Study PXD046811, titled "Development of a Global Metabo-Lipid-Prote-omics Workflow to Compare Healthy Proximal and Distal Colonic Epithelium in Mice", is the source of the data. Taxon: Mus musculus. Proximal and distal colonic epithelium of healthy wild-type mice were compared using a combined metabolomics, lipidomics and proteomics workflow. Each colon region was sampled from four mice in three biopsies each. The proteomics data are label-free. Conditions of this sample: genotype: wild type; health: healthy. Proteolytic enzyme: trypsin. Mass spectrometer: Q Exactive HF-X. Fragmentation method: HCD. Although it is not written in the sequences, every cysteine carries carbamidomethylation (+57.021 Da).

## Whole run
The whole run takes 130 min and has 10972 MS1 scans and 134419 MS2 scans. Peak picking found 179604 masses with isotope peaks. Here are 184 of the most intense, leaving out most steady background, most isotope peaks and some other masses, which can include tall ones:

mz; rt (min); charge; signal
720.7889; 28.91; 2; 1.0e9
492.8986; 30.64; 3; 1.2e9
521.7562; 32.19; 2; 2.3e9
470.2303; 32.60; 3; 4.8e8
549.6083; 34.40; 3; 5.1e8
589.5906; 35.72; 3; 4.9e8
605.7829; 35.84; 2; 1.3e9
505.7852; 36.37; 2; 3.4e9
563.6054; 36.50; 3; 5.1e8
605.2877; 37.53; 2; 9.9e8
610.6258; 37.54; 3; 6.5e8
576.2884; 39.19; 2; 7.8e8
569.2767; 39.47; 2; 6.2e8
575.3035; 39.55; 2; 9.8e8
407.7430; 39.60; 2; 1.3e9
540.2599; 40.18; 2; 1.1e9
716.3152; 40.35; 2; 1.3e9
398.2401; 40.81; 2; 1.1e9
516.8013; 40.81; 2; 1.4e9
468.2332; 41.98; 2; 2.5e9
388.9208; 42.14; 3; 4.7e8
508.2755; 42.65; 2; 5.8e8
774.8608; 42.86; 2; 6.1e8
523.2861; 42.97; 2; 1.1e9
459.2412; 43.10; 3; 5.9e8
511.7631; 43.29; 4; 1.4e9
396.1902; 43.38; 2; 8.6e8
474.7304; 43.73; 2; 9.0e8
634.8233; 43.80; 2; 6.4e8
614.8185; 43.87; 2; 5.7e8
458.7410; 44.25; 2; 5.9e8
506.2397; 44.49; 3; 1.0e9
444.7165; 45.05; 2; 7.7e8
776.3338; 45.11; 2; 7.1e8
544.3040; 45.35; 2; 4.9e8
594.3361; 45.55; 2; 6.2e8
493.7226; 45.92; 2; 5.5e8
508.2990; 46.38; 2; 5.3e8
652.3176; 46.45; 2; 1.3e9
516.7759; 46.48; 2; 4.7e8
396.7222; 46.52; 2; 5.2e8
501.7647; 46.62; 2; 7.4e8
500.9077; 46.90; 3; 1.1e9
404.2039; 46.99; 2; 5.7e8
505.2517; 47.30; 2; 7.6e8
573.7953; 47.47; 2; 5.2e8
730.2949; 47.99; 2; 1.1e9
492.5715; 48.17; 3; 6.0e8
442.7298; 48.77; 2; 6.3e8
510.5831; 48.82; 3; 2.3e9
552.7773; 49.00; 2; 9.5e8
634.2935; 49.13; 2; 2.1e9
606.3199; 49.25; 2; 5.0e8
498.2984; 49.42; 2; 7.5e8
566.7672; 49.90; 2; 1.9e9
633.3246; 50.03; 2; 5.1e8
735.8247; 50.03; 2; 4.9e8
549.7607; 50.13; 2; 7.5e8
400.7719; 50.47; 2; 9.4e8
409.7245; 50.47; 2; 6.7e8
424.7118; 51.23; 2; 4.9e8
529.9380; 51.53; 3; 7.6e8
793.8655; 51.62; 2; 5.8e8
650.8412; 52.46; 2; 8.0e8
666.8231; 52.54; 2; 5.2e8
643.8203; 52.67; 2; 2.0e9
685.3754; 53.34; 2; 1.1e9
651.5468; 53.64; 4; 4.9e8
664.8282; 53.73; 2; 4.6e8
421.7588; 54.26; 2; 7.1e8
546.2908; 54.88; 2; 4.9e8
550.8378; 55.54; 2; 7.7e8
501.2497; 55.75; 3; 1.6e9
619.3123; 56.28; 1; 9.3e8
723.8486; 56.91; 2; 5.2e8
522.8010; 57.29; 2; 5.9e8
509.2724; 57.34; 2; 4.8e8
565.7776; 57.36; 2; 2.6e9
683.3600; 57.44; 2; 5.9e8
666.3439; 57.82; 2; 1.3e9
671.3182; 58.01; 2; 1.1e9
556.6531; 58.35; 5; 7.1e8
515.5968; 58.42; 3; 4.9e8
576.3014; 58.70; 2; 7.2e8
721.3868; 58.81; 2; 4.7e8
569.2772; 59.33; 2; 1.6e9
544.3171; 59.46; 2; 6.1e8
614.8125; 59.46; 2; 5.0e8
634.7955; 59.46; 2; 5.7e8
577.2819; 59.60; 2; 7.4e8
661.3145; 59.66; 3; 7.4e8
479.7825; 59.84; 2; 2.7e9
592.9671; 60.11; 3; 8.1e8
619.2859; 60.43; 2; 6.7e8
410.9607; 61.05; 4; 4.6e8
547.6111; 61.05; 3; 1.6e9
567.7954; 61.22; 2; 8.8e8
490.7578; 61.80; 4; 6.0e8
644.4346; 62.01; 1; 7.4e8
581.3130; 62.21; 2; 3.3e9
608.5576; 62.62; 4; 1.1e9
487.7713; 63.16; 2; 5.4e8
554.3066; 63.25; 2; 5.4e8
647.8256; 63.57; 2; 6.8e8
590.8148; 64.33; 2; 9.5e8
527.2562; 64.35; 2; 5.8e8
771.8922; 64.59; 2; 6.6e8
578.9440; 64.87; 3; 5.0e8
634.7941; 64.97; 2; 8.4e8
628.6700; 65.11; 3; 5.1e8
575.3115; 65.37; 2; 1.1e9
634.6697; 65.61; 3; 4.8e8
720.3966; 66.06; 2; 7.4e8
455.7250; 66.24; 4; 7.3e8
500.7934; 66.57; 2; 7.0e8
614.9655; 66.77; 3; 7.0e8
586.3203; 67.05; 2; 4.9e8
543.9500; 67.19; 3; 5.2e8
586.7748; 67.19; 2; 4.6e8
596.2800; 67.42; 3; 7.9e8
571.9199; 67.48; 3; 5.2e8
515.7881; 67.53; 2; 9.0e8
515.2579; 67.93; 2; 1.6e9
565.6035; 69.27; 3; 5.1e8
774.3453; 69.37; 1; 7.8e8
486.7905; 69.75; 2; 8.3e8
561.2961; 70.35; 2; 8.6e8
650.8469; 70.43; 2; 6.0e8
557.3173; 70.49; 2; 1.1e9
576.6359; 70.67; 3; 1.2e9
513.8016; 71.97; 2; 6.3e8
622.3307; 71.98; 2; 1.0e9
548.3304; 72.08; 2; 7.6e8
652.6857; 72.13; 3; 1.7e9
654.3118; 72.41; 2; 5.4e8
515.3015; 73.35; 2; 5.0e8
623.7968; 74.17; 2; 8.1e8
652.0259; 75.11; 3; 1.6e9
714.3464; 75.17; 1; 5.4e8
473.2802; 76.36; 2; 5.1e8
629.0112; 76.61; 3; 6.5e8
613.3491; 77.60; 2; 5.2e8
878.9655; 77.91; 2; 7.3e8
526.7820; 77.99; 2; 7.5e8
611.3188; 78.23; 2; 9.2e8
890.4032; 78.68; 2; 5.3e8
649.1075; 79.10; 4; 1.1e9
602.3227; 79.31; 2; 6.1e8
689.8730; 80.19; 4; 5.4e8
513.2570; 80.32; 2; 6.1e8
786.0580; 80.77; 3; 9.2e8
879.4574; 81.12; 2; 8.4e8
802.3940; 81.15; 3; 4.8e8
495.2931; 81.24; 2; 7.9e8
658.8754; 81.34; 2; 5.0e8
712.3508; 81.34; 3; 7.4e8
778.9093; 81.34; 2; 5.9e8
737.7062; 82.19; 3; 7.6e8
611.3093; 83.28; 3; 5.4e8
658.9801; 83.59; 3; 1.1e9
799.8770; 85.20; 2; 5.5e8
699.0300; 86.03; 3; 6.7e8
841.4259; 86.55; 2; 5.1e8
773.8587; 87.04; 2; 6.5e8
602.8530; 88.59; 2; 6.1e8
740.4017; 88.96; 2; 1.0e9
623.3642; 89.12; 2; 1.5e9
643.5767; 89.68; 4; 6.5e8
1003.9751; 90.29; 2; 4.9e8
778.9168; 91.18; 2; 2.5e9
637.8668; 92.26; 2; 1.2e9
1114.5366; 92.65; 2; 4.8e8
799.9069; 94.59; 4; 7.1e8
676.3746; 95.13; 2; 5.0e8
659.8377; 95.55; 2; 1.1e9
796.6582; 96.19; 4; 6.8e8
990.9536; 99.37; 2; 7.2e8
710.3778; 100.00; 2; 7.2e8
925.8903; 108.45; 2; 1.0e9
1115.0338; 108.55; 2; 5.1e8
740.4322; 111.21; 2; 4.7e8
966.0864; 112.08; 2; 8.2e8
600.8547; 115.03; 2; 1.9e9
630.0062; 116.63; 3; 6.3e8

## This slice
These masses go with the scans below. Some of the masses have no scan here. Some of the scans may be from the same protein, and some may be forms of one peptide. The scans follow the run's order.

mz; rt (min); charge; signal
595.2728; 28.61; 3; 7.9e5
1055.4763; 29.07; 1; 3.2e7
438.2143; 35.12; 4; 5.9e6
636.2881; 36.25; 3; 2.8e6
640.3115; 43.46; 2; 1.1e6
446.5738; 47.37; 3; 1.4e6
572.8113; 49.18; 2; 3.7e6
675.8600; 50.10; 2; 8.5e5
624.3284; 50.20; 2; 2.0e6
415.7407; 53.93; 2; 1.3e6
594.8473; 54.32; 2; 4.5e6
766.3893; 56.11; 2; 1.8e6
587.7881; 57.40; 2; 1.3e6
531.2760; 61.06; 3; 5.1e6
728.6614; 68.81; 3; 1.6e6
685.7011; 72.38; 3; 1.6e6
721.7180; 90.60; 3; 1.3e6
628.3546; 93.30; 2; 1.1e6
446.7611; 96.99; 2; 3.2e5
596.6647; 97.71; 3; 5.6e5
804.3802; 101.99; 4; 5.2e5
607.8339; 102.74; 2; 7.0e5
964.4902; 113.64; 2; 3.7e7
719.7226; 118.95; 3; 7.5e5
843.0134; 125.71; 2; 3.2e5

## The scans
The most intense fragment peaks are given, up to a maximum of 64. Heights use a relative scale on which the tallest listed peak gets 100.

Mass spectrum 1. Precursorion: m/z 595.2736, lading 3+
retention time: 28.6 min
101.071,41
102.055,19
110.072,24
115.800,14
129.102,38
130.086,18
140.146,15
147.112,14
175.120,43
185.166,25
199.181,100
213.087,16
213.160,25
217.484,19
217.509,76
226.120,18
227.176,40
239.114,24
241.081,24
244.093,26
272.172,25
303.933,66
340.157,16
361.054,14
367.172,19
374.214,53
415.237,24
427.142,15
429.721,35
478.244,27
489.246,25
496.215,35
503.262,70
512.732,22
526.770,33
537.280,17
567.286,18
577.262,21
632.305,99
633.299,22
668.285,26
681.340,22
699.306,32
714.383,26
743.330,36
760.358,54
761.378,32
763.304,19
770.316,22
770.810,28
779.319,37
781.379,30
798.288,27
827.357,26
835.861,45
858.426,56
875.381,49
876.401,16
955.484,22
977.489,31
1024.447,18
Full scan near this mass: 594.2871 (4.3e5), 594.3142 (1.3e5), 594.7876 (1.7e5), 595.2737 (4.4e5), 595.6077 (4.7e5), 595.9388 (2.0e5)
What each peak is:
175.120 y(1)
374.214 y(3)
503.262 y(4)
632.305 y(5)
760.358 y(6)
875.381 y(7)
699.306 y(11)²⁺
779.319 y(12)²⁺
835.861 y(13)²⁺
227.176 b(2)
781.379 b(6)
1024.447 b(8)
512.732 b(8)²⁺
743.330 y(6)-NH3
770.316 y(12)-H2O²⁺
770.810 y(12)-NH3²⁺
827.357 y(13)-NH3²⁺
199.181 a(2)
244.093 internal QD
427.142 internal CHE
101.071 immonium Q
102.055 immonium E
110.072 immonium H
Proposed peptide: ILCHEQQDQEEAQR (0.99)
From: Serine/threonine-protein kinase 16 (Stk16, O88697)

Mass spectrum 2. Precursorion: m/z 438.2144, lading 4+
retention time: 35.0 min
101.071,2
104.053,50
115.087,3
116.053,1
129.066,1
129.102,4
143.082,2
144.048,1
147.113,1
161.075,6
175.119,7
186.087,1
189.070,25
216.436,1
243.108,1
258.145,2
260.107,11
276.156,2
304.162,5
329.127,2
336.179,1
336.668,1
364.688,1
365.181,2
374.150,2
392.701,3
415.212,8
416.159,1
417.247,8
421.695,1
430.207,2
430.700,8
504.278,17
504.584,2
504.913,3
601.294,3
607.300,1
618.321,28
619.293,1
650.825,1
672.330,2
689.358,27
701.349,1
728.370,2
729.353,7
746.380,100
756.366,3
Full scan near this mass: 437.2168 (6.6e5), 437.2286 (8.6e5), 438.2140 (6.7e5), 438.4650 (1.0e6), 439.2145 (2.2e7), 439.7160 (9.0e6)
What each peak is: -
Proposed peptide: no confident match
Part of the spectrum fits: MGANSLER, charge 2, m/z 439.21; its peaks: y(1) 175.119, b(2) 189.070, b(3) 260.107, y(2) 304.162, b(4) 374.150, y(3) 417.247, y(4) 504.278, y(5) 618.321, y(6) 689.358, y(7) 746.380

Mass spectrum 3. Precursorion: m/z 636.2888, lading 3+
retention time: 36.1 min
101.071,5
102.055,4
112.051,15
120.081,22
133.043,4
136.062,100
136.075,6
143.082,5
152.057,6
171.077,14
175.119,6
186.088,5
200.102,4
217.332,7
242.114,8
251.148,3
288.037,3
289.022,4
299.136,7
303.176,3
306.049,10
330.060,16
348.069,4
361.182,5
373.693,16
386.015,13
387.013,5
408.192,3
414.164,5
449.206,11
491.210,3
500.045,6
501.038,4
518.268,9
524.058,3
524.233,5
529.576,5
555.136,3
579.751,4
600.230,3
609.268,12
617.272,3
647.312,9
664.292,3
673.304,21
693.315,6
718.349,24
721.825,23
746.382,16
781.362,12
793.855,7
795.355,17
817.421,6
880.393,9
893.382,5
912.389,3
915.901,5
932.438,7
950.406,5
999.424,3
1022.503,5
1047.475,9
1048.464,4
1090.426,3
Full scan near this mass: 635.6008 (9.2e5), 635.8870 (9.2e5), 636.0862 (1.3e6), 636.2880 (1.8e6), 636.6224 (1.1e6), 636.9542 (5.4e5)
What each peak is:
175.119 y(1)
303.176 y(3)
518.268 y(5)
647.312 y(6)
718.349 y(7)
817.421 y(8)
200.102 b(2)
1090.426 b(11)
524.233 y(10)-NH3²⁺
912.389 b(10)-H2O
101.071 immonium Q
102.055 immonium E
133.043 immonium C(cam)
136.075 immonium Y
Proposed peptide: AQASHAGGYSCVAENTAGR (0.90)
From: Hemicentin-2 (Hmcn2, A2AJ76)

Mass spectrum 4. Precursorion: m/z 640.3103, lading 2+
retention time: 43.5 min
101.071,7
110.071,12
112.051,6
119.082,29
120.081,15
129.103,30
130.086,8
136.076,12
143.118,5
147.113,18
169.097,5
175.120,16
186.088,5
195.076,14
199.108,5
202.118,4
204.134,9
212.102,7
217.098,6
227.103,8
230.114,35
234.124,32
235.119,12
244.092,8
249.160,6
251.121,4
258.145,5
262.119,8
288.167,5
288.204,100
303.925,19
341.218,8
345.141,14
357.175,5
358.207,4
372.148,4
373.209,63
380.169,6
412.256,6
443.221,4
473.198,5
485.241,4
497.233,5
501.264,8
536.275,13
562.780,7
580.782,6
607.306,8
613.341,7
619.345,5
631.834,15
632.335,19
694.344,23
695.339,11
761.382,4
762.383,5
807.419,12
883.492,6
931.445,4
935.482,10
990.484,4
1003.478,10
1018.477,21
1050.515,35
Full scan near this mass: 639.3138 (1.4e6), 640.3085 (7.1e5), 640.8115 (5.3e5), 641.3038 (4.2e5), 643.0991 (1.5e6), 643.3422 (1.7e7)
What each peak is:
147.113 y(1)
373.209 y(3)
536.275 y(4)
607.306 y(5)
694.344 y(6)
807.419 y(7)
935.482 y(8)
1050.515 y(9)
230.114 b(2)
345.141 b(3)
473.198 b(4)
129.103 y(1)-H2O
130.086 y(1)-NH3
258.145 y(2)-H2O
580.782 y(10)-H2O²⁺
212.102 b(2)-H2O
202.118 a(2)
357.175 internal DQL
101.071 immonium Q
136.076 immonium Y
Proposed peptide: TQDQLSAYPEK (0.99)
From: Trafficking protein particle complex 8 (Trappc8, A0A286YCX6)

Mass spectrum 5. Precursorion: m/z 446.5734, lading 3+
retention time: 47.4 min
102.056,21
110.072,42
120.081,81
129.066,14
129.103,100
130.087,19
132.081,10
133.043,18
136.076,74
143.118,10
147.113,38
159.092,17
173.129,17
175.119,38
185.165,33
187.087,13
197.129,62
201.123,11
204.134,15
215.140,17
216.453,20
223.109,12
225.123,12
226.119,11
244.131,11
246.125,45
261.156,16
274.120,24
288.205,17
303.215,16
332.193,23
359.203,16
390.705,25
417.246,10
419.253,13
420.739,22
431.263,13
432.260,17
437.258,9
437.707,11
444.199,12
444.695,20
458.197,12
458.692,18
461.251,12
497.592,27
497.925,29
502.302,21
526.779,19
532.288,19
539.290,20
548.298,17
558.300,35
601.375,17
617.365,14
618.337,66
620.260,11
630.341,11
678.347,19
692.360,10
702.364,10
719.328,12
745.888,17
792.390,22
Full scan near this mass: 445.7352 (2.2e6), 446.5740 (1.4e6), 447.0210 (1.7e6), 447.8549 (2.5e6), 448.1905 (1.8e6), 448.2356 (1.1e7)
What each peak is:
147.113 y(1)
261.156 y(2)
332.193 y(3)
431.263 y(4)
502.302 y(5)
601.375 y(6)
419.253 y(8)²⁺
548.298 y(10)²⁺
539.290 b(10)²⁺
129.103 y(1)-H2O
130.087 y(1)-NH3
244.131 y(2)-NH3
225.123 b(2)-H2O
620.260 b(5)-H2O
719.328 b(6)-H2O
102.056 a(1)
215.140 a(2)
110.072 immonium H
Proposed peptide: ELEEHVVAVANK (0.99)
From: Trafficking protein particle complex 8 (Trappc8, A0A286YCX6)

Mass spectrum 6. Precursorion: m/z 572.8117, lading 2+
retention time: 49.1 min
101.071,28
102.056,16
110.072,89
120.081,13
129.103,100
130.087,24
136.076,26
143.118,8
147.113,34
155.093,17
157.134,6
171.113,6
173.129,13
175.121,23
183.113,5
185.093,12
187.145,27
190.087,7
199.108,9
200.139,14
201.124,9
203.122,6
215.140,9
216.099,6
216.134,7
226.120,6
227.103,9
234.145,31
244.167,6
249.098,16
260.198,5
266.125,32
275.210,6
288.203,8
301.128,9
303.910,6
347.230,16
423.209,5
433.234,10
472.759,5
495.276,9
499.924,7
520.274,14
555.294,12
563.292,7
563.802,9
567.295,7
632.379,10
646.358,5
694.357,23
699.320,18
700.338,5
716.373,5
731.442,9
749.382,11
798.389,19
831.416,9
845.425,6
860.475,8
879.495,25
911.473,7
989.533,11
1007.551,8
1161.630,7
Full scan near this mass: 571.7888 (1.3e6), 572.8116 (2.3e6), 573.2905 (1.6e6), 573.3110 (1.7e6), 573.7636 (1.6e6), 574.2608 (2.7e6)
What each peak is:
147.113 y(1)
234.145 y(2)
347.230 y(3)
879.495 y(9)
1007.551 y(10)
266.125 b(2)
699.320 b(7)
798.389 b(8)
911.473 b(9)
129.103 y(1)-H2O
130.087 y(1)-NH3
216.134 y(2)-H2O
989.533 y(10)-H2O
495.276 y(10)-H2O²⁺
249.098 b(2)-NH3
563.802 parent-H2O²⁺
101.071 immonium Q
110.072 immonium H
120.081 immonium F
Proposed peptide: HQSFGAAVLSK (0.99)
From: Rho guanine nucleotide exchange factor 16 (Arhgef16, Q3U5C8)

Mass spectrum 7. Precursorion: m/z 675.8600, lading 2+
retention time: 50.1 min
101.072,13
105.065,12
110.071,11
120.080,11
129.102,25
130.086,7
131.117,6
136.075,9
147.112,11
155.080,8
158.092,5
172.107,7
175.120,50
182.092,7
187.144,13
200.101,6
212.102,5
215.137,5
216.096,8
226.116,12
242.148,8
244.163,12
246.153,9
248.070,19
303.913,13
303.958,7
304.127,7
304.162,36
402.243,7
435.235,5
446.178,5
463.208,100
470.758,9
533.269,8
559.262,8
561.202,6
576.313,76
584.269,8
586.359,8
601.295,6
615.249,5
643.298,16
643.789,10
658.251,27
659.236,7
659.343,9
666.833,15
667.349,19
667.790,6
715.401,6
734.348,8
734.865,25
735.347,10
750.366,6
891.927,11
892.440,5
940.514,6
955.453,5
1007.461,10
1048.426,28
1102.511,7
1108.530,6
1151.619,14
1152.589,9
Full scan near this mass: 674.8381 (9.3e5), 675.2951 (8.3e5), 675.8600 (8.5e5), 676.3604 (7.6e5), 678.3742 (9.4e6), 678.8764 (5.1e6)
What each peak is:
175.120 y(1)
402.243 y(3)
586.359 y(5)
715.401 y(6)
940.514 y(8)
470.758 y(8)²⁺
1151.619 y(11)
576.313 y(11)²⁺
200.101 b(2)
158.092 y(1)-NH3
182.092 b(2)-H2O
101.072 a(1)
172.107 a(2)
667.349 parent-NH3²⁺
212.102 internal PGG
226.116 internal APG
Proposed peptide: QAPGGPQEAIQVR (0.99)
From: Hemicentin-2 (Hmcn2, A2AJ76)

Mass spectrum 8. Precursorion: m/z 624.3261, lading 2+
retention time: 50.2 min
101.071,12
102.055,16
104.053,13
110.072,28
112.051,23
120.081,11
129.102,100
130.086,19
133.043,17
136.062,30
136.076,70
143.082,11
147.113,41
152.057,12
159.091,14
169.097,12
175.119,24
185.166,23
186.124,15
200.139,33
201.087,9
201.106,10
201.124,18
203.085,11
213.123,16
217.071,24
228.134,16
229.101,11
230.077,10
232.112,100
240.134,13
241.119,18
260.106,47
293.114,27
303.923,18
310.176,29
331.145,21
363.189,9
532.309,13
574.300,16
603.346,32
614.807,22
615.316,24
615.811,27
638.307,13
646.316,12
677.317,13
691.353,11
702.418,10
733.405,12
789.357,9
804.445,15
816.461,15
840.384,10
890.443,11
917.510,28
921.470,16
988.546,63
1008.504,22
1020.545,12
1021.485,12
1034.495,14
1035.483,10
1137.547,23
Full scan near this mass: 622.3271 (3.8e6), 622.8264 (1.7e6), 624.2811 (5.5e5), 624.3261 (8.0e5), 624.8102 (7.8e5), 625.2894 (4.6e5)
What each peak is:
147.113 y(1)
532.309 y(6)
603.346 y(7)
702.418 y(8)
816.461 y(9)
917.510 y(10)
988.546 y(11)
260.106 b(2)
331.145 b(3)
129.102 y(1)-H2O
130.086 y(1)-NH3
133.043 a(1)
232.112 a(2)
615.316 parent-H2O²⁺
615.811 parent-NH3²⁺
228.134 internal VAG
Proposed peptide: CVATNVAGSAGLK (0.99)
From: Hemicentin-2 (Hmcn2, A2AJ76)

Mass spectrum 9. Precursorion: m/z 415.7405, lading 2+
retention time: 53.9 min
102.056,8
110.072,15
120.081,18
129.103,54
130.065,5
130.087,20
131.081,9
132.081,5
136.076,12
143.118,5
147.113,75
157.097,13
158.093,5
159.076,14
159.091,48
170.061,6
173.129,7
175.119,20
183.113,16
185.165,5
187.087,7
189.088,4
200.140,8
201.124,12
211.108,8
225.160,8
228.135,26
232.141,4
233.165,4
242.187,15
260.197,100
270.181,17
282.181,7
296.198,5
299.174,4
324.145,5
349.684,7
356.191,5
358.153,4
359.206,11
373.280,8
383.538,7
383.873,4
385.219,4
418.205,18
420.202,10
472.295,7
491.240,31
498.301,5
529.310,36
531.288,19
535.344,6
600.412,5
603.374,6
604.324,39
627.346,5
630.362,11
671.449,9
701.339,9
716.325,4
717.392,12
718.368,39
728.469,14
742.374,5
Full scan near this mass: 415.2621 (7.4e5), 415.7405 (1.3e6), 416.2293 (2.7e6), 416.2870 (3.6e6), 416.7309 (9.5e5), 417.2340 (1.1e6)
What each peak is:
175.119 y(1)
232.141 y(2)
418.205 y(4)
531.288 y(5)
630.362 y(6)
717.392 y(7)
201.124 b(2)
158.093 y(1)-NH3
183.113 b(2)-H2O
282.181 b(3)-H2O
173.129 a(2)
102.056 immonium E
Proposed peptide: LSVLGEGR (0.90)
From: Hemicentin-2 (Hmcn2, A2AJ76)

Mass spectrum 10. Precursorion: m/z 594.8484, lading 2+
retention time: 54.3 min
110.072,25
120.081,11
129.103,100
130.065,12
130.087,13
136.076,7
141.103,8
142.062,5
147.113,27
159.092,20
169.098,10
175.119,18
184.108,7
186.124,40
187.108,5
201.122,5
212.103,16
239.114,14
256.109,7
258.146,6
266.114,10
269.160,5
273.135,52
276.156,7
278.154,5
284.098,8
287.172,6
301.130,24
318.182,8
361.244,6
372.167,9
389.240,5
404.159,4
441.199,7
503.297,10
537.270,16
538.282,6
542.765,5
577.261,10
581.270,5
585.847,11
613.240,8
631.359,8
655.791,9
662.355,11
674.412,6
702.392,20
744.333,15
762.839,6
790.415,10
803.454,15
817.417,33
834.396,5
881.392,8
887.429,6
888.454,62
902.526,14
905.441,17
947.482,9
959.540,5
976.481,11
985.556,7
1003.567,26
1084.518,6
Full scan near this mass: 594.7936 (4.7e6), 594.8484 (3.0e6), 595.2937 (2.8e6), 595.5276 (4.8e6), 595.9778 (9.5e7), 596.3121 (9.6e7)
What each peak is:
147.113 y(1)
361.244 y(3)
674.412 y(6)
803.454 y(7)
902.526 y(8)
1003.567 y(9)
186.124 b(2)
287.172 b(3)
258.146 b(5)²⁺
129.103 y(1)-H2O
130.087 y(1)-NH3
985.556 y(9)-H2O
169.098 b(2)-NH3
269.160 b(3)-H2O
585.847 parent-H2O²⁺
Proposed peptide: GKTVEEALTIK (0.99)
From: Iron-sulfur cluster assembly enzyme ISCU (Iscu, Q9D7P6)
Probable co-eluting peptide: NPADGACLLEK, charge 2, m/z 594.29; its peaks: b(2) 212.103, y(2) 276.156, y(3) 389.240, y(5) 662.355, y(7) 790.415, y(8) 905.441, y(9) 976.481

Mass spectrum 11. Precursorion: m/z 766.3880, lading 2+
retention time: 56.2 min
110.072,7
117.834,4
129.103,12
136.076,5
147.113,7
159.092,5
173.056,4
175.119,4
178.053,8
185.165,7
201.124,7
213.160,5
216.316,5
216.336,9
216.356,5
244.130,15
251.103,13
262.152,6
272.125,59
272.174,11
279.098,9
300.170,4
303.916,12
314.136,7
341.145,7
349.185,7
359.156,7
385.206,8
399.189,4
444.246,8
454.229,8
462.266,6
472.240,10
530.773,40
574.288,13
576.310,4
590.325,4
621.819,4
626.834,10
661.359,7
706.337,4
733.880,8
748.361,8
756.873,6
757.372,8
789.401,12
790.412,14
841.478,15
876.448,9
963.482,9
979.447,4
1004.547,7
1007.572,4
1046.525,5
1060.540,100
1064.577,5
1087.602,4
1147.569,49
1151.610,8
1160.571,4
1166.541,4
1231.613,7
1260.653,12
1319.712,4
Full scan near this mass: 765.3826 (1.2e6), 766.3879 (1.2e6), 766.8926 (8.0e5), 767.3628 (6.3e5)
What each peak is:
175.119 y(1)
262.152 y(2)
349.185 y(3)
462.266 y(4)
590.325 y(5)
661.359 y(6)
876.448 y(8)
963.482 y(9)
1060.540 y(10)
530.773 y(10)²⁺
1147.569 y(11)
574.288 y(11)²⁺
1260.653 y(12)
173.056 b(2)
272.125 b(3)
385.206 b(4)
472.240 b(5)
621.819 y(12)-H2O²⁺
454.229 b(5)-H2O
244.130 a(3)
444.246 a(5)
757.372 parent-H2O²⁺
185.165 internal VL-CO
201.124 internal LS
213.160 internal VL
359.156 internal SPSS
Proposed peptide: DGVLSPSSQAQLSSR (0.99)
From: Ubiquitin-conjugating enzyme E2 variant 3 (Uevld, Q3U1V6)

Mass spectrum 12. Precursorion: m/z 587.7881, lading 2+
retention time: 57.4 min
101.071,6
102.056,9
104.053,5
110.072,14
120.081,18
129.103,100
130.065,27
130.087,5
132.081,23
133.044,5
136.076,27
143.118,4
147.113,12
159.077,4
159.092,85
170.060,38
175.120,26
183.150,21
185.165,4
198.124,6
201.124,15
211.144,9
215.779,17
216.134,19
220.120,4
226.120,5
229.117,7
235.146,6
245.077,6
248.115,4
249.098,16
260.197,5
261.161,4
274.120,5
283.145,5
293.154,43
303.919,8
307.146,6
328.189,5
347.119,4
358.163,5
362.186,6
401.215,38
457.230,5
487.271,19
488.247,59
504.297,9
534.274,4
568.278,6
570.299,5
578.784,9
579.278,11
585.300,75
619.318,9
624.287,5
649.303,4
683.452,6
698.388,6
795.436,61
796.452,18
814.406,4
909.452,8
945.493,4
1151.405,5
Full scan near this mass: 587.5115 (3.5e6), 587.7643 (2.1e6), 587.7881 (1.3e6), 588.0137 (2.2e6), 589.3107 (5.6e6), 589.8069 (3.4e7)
What each peak is:
147.113 y(1)
307.146 y(2)
534.274 y(4)
649.303 y(5)
909.452 y(7)
129.103 y(1)-H2O
130.087 y(1)-NH3
248.115 b(2)-H2O
249.098 b(2)-NH3
362.186 b(3)-NH3
624.287 b(5)-NH3
101.071 a(1)
578.784 parent-H2O²⁺
579.278 parent-NH3²⁺
110.072 immonium H
120.081 immonium F
133.044 immonium C(cam)
Proposed peptide: QHLFDLNCK (0.90)
From: PHD finger protein 3 (Phf3, B2RQG2)
Probable co-eluting peptide: WCDKSDEDDWSKPLPPSER, charge 4, m/z 587.52; its peaks: y(1) 175.120, b(2) 347.119, y(4) 488.247, y(5) 585.300, y(6) 698.388, y(7) 795.436, b(9) 1151.405

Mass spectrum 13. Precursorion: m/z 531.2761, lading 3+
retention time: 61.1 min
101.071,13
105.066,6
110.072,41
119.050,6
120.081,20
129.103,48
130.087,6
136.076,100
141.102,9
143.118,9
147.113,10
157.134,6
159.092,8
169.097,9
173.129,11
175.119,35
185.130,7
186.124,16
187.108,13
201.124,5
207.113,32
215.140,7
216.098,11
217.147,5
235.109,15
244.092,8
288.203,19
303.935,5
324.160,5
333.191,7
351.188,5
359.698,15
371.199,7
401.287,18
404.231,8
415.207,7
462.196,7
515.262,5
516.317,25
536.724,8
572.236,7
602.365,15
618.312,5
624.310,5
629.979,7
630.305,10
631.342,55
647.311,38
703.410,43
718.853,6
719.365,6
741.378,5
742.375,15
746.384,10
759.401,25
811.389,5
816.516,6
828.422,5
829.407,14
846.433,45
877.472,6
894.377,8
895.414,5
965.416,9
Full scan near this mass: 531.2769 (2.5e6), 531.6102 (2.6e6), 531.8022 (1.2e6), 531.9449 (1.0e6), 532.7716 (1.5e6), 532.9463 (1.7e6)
What each peak is:
175.119 y(1)
288.203 y(2)
401.287 y(3)
516.317 y(4)
631.342 y(5)
759.401 y(6)
846.433 y(7)
186.124 b(2)
333.191 b(3)
404.231 b(4)
647.311 b(6)
324.160 b(6)²⁺
746.384 b(7)
742.375 y(6)-NH3
371.199 y(6)-H2O²⁺
828.422 y(7)-H2O
829.407 y(7)-NH3
415.207 y(7)-NH3²⁺
169.097 b(2)-NH3
515.262 b(5)-NH3
187.108 internal VS
216.098 internal SQ
244.092 internal QD
462.196 internal FAQD
101.071 immonium Q
120.081 immonium F
Proposed peptide: GKFAQDVSQDDLIR (0.99)
From: Vacuolar-sorting protein SNF8 (Snf8, Q9CZ28)

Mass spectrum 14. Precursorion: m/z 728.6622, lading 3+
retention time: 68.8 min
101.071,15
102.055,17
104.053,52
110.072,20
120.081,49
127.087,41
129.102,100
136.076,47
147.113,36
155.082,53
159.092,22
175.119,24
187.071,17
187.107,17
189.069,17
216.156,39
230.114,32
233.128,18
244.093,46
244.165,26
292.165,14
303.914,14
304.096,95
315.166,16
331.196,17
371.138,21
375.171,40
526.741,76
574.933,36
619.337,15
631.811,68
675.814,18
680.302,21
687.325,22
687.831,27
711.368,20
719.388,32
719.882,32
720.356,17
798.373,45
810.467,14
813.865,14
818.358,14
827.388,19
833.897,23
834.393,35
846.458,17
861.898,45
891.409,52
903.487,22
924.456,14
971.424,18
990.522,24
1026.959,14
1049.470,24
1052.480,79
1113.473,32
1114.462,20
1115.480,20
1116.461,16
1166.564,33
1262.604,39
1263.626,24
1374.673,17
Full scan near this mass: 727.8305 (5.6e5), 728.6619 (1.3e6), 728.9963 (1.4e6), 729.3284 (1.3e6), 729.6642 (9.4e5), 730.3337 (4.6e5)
What each peak is:
175.119 y(1)
818.358 y(7)
1052.480 y(9)
526.741 y(9)²⁺
1262.604 y(11)
631.811 y(11)²⁺
798.373 y(14)²⁺
833.897 y(15)²⁺
891.409 y(16)²⁺
1026.959 y(19)²⁺
189.069 b(2)
304.096 b(3)
687.325 y(12)-H2O²⁺
244.093 internal DAG
101.071 immonium Q
102.055 immonium E
104.053 immonium M
110.072 immonium H
120.081 immonium F
687.831 y(12)-H2O²⁺ isotope
834.393 y(15)²⁺ isotope
Proposed peptide: MGDVDAGFEPLPHEEEAQGR (0.99)
From: Hemicentin-2 (Hmcn2, A2AJ76)

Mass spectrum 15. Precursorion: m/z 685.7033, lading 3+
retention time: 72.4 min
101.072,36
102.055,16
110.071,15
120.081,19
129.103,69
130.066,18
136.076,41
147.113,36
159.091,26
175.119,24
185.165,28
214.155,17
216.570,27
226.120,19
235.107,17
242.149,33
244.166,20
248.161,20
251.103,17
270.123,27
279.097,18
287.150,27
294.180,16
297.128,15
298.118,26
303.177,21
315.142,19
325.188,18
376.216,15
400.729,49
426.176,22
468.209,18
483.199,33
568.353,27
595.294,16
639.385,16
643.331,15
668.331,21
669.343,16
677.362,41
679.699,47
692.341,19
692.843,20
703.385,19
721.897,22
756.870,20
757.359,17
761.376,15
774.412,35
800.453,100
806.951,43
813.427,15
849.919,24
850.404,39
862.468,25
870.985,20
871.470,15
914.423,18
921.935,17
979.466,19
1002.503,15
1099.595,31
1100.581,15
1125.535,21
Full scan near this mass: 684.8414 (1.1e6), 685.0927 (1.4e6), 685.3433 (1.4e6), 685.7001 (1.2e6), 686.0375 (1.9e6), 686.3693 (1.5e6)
What each peak is:
147.113 y(1)
248.161 y(2)
800.453 y(7)
400.729 y(7)²⁺
1099.595 y(10)
721.897 y(13)²⁺
806.951 y(15)²⁺
870.985 y(16)²⁺
129.103 y(1)-H2O
862.468 y(16)-NH3²⁺
298.118 b(2)-NH3
426.176 b(3)-NH3
483.199 b(4)-NH3
595.294 b(5)-H2O
1125.535 b(10)-NH3
101.072 a(1)
287.150 a(2)
679.699 parent-H2O³⁺
226.120 internal PQ
325.188 internal PQV
102.055 immonium E
159.091 immonium W
Proposed peptide: QWQGITNKGELPQVEVTK (0.90)
From: Rho guanine nucleotide exchange factor 16 (Arhgef16, Q3U5C8)

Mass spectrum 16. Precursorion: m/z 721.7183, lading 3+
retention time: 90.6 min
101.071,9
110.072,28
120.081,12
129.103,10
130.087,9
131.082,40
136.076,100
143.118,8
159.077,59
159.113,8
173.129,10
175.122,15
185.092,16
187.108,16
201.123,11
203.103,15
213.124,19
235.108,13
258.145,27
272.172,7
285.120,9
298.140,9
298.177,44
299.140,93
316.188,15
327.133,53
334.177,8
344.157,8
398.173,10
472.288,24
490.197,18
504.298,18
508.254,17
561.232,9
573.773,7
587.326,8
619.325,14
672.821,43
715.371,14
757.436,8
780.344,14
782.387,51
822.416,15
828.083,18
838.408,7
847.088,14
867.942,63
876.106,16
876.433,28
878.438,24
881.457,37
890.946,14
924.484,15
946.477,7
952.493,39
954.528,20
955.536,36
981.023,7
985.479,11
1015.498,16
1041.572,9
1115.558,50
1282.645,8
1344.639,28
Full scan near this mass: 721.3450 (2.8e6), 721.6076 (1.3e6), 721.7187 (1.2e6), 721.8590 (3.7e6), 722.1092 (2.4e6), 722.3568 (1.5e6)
What each peak is:
175.122 y(1)
757.436 y(6)
955.536 y(8)
867.942 y(15)²⁺
924.484 y(16)²⁺
981.023 y(17)²⁺
203.103 b(2)
316.188 b(3)
185.092 b(2)-H2O
298.177 b(3)-H2O
101.071 immonium Q
110.072 immonium H
Proposed peptide: TTLLPCQTHGVPTPLVSWR (0.90)
From: Hemicentin-2 (Hmcn2, A2AJ76)
Probable co-eluting peptide: YYYAVYDMVVR, charge 2, m/z 721.34; its peaks: b(2) 327.133, b(3) 490.197, y(4) 504.298, b(4) 561.232, y(5) 619.325, y(6) 782.387, y(7) 881.457, y(8) 952.493, y(9) 1115.558

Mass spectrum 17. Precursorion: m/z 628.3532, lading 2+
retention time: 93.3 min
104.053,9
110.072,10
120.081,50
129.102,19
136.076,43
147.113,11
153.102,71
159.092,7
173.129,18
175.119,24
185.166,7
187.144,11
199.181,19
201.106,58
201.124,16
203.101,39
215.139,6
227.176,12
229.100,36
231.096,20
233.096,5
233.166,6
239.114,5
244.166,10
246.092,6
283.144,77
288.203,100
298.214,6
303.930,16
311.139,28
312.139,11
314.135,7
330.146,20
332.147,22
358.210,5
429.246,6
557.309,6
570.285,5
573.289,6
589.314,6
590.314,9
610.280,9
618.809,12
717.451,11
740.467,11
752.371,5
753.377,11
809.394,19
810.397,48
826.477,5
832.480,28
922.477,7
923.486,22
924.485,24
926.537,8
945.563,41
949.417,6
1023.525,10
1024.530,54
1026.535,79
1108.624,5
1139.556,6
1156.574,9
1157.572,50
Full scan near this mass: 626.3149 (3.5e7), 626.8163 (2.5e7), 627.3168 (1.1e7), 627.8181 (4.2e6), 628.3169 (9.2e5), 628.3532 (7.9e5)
What each peak is:
147.113 y(1)
717.451 y(7)
832.480 y(8)
945.563 y(9)
1108.624 y(10)
311.139 b(2)
129.102 y(1)-H2O
283.144 a(2)
120.081 immonium F
136.076 immonium Y
Proposed peptide: FYLDGSTLVLK (0.99)
From: Hemicentin-2 (Hmcn2, A2AJ76)

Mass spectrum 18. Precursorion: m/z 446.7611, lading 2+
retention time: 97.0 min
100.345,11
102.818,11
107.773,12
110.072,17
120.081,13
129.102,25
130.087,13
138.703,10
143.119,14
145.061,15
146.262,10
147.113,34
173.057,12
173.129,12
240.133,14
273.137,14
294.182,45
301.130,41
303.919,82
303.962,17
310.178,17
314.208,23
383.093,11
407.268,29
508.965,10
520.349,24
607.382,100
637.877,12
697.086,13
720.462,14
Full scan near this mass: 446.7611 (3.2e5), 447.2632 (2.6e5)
What each peak is:
147.113 y(1)
294.182 y(2)
407.268 y(3)
520.349 y(4)
607.382 y(5)
720.462 y(6)
173.057 b(2)
129.102 y(1)-H2O
130.087 y(1)-NH3
145.061 a(2)
314.208 internal LSL
120.081 immonium F
Proposed peptide: DGLSLLFK (0.99)
From: Dopamine beta-hydroxylase (Dbh, Q64237)

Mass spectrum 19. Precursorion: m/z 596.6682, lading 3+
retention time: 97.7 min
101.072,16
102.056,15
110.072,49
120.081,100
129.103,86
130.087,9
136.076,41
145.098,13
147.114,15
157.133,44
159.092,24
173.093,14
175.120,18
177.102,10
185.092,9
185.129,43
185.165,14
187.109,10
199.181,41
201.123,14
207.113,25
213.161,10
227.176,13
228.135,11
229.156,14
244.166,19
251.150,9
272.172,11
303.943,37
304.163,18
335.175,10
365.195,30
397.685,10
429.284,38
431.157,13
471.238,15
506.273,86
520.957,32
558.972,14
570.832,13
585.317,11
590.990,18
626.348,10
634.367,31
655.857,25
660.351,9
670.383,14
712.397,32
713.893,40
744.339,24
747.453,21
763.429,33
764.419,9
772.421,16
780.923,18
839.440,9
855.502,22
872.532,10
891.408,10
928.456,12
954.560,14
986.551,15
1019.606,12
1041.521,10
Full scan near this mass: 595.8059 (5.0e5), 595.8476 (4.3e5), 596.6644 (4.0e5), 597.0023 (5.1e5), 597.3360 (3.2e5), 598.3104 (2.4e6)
What each peak is:
175.120 y(1)
506.273 y(4)
634.367 y(5)
747.453 y(6)
655.857 y(11)²⁺
712.397 y(12)²⁺
780.923 y(13)²⁺
520.957 y(13)³⁺
558.972 y(14)³⁺
228.135 b(2)
365.195 b(3)
928.456 b(8)
1041.521 b(9)
772.421 y(13)-NH3²⁺
590.990 parent-NH3³⁺
102.056 immonium E
110.072 immonium H
120.081 immonium F
Proposed peptide: LNHLSFSELLKPFSR (0.99)
From: Trafficking protein particle complex 8 (Trappc8, A0A286YCX6)

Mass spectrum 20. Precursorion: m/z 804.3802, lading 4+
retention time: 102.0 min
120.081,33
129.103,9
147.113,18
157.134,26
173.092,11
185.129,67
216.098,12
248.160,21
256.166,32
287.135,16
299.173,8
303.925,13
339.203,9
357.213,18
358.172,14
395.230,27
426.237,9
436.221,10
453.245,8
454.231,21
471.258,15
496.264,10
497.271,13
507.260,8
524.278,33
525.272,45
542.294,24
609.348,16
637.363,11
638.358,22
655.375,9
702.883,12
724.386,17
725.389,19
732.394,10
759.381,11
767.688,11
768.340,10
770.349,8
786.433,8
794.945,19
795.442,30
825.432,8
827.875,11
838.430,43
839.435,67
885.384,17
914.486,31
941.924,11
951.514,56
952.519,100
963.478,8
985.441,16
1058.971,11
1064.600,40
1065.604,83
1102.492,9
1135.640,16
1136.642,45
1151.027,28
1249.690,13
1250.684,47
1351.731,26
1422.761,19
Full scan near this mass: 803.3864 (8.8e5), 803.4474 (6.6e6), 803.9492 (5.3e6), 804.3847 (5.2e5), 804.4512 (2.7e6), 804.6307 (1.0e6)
What each peak is:
770.349 y(13)²⁺
827.875 y(14)²⁺
885.384 y(15)²⁺
941.924 y(16)²⁺
985.441 y(17)²⁺
1058.971 y(18)²⁺
1102.492 y(19)²⁺
1151.027 y(20)²⁺
767.688 y(20)³⁺
496.264 b(4)
609.348 b(5)
914.486 b(8)
825.432 b(7)-H2O
497.271 b(9)-H2O²⁺
120.081 immonium F
Proposed peptide: RNPQLFSAPSFSLDDMDMDMVTTGNLRR (0.90)
From: Rho guanine nucleotide exchange factor 16 (Arhgef16, Q3U5C8)

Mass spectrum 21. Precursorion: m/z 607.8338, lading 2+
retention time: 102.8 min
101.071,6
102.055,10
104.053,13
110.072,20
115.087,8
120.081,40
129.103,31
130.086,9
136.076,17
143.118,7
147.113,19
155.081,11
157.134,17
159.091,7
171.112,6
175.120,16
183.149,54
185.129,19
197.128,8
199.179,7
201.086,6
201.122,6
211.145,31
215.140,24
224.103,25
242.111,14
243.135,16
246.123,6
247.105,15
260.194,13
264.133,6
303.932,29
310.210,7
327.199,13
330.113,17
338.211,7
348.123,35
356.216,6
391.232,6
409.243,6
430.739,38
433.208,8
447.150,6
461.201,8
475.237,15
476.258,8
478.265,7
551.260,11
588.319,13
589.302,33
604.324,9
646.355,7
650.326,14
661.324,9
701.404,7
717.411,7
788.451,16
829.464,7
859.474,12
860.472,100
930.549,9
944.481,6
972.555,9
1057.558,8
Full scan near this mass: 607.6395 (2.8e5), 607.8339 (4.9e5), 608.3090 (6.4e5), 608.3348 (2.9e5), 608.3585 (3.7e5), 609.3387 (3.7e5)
What each peak is:
147.113 y(1)
551.260 y(4)
650.326 y(5)
860.472 y(7)
430.739 y(7)²⁺
242.111 b(3)
129.103 y(1)-H2O
130.086 y(1)-NH3
224.103 b(3)-H2O
310.210 internal PLV
104.053 immonium M
159.091 immonium W
Proposed peptide: GSPLPLVSWMK (0.99)
From: Hemicentin-2 (Hmcn2, A2AJ76)

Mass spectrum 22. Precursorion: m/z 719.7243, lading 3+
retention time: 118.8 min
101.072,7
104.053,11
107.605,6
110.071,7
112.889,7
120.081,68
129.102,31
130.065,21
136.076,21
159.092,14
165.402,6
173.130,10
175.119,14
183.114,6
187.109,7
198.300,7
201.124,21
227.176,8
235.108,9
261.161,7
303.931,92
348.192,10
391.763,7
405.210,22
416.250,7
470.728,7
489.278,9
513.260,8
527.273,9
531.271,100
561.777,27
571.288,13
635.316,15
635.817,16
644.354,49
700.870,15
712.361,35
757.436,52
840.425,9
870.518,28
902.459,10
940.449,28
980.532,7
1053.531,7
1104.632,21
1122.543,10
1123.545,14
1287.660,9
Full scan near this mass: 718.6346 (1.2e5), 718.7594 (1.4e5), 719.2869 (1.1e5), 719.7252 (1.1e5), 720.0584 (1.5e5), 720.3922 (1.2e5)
What each peak is:
175.119 y(1)
531.271 y(4)
644.354 y(5)
757.436 y(6)
870.518 y(7)
1104.632 y(9)
712.361 b(7)
405.210 b(8)²⁺
940.449 b(9)
470.728 b(9)²⁺
1053.531 b(10)
527.273 b(10)²⁺
700.870 b(13)²⁺
513.260 y(4)-H2O
1122.543 b(11)-H2O
1123.545 b(11)-NH3
561.777 b(11)-H2O²⁺
635.316 b(12)-H2O²⁺
635.817 b(12)-NH3²⁺
173.130 internal IS-CO
183.114 internal IS-H2O
201.124 internal IS
227.176 internal LI
235.108 internal SF
261.161 internal FL
348.192 internal ISF
101.072 immonium Q
104.053 immonium M
120.081 immonium F
Proposed peptide: RPACGGLPMISFLILPMQR (0.99)
From: Rho guanine nucleotide exchange factor 16 (Arhgef16, Q3U5C8)

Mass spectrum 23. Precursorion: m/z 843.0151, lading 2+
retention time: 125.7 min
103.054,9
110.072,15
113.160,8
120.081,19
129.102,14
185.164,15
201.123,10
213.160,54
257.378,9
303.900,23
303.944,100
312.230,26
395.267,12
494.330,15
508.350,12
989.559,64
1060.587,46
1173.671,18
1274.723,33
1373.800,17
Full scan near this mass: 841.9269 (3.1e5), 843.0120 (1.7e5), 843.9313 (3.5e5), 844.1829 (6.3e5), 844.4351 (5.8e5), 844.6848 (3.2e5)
What each peak is:
989.559 y(8)
1060.587 y(9)
1173.671 y(10)
1274.723 y(11)
1373.800 y(12)
213.160 b(2)
312.230 b(3)
494.330 b(5)-H2O
185.164 a(2)
201.123 internal VT
395.267 internal IAPI
Proposed peptide: VLVVTIAPIYWALAR (0.90)
From: Hemicentin-2 (Hmcn2, A2AJ76)

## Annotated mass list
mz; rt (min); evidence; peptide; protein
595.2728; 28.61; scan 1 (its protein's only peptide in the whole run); ILCHEQQDQEEAQR; Stk16 (rests on one peptide)
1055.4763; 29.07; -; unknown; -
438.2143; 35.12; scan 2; unknown; -
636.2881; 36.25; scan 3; AQASHAGGYSCVAENTAGR; Hmcn2
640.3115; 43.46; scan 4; TQDQLSAYPEK; Trappc8
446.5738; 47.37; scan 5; ELEEHVVAVANK; Trappc8
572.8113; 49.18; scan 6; HQSFGAAVLSK; Arhgef16
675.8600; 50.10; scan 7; QAPGGPQEAIQVR; Hmcn2
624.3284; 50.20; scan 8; CVATNVAGSAGLK; Hmcn2
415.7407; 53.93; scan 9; LSVLGEGR; Hmcn2
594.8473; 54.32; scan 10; GKTVEEALTIK; Iscu
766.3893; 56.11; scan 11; DGVLSPSSQAQLSSR; Uevld
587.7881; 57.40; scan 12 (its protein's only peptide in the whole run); QHLFDLNCK; Phf3 (rests on one peptide)
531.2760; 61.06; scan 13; GKFAQDVSQDDLIR; Snf8
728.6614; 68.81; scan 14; MGDVDAGFEPLPHEEEAQGR; Hmcn2
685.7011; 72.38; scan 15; QWQGITNKGELPQVEVTK; Arhgef16
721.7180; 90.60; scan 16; TTLLPCQTHGVPTPLVSWR; Hmcn2
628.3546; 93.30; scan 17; FYLDGSTLVLK; Hmcn2
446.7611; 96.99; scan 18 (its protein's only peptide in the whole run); DGLSLLFK; Dbh (rests on one peptide)
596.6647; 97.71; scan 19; LNHLSFSELLKPFSR; Trappc8
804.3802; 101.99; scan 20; RNPQLFSAPSFSLDDMDMDMVTTGNLRR; Arhgef16
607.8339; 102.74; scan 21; GSPLPLVSWMK; Hmcn2
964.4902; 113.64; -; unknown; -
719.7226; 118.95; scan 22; RPACGGLPMISFLILPMQR; Arhgef16
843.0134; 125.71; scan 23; VLVVTIAPIYWALAR; Hmcn2

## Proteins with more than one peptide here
- Scans 3, 7, 8, 9, 14, 16, 17, 21 and 23: 9 peptides of Hemicentin-2 (Hmcn2, A2AJ76). These scans cover residues 1990-2002, 2353-2371, 2720-2727, 2770-2789, 3067-3079, 3302-3312, 3466-3476, 3723-3741 and 4486-4500 of its 5100 residues.
- Scans 4, 5 and 19: 3 peptides of Trafficking protein particle complex 8 (Trappc8, A0A286YCX6). These scans cover residues 34-48, 712-723 and 1210-1220 of its 1437 residues.
- Scans 6, 15, 20 and 22: 4 peptides of Rho guanine nucleotide exchange factor 16 (Arhgef16, Q3U5C8). These scans cover residues 109-119, 124-151, 412-430 and 625-642 of its 713 residues.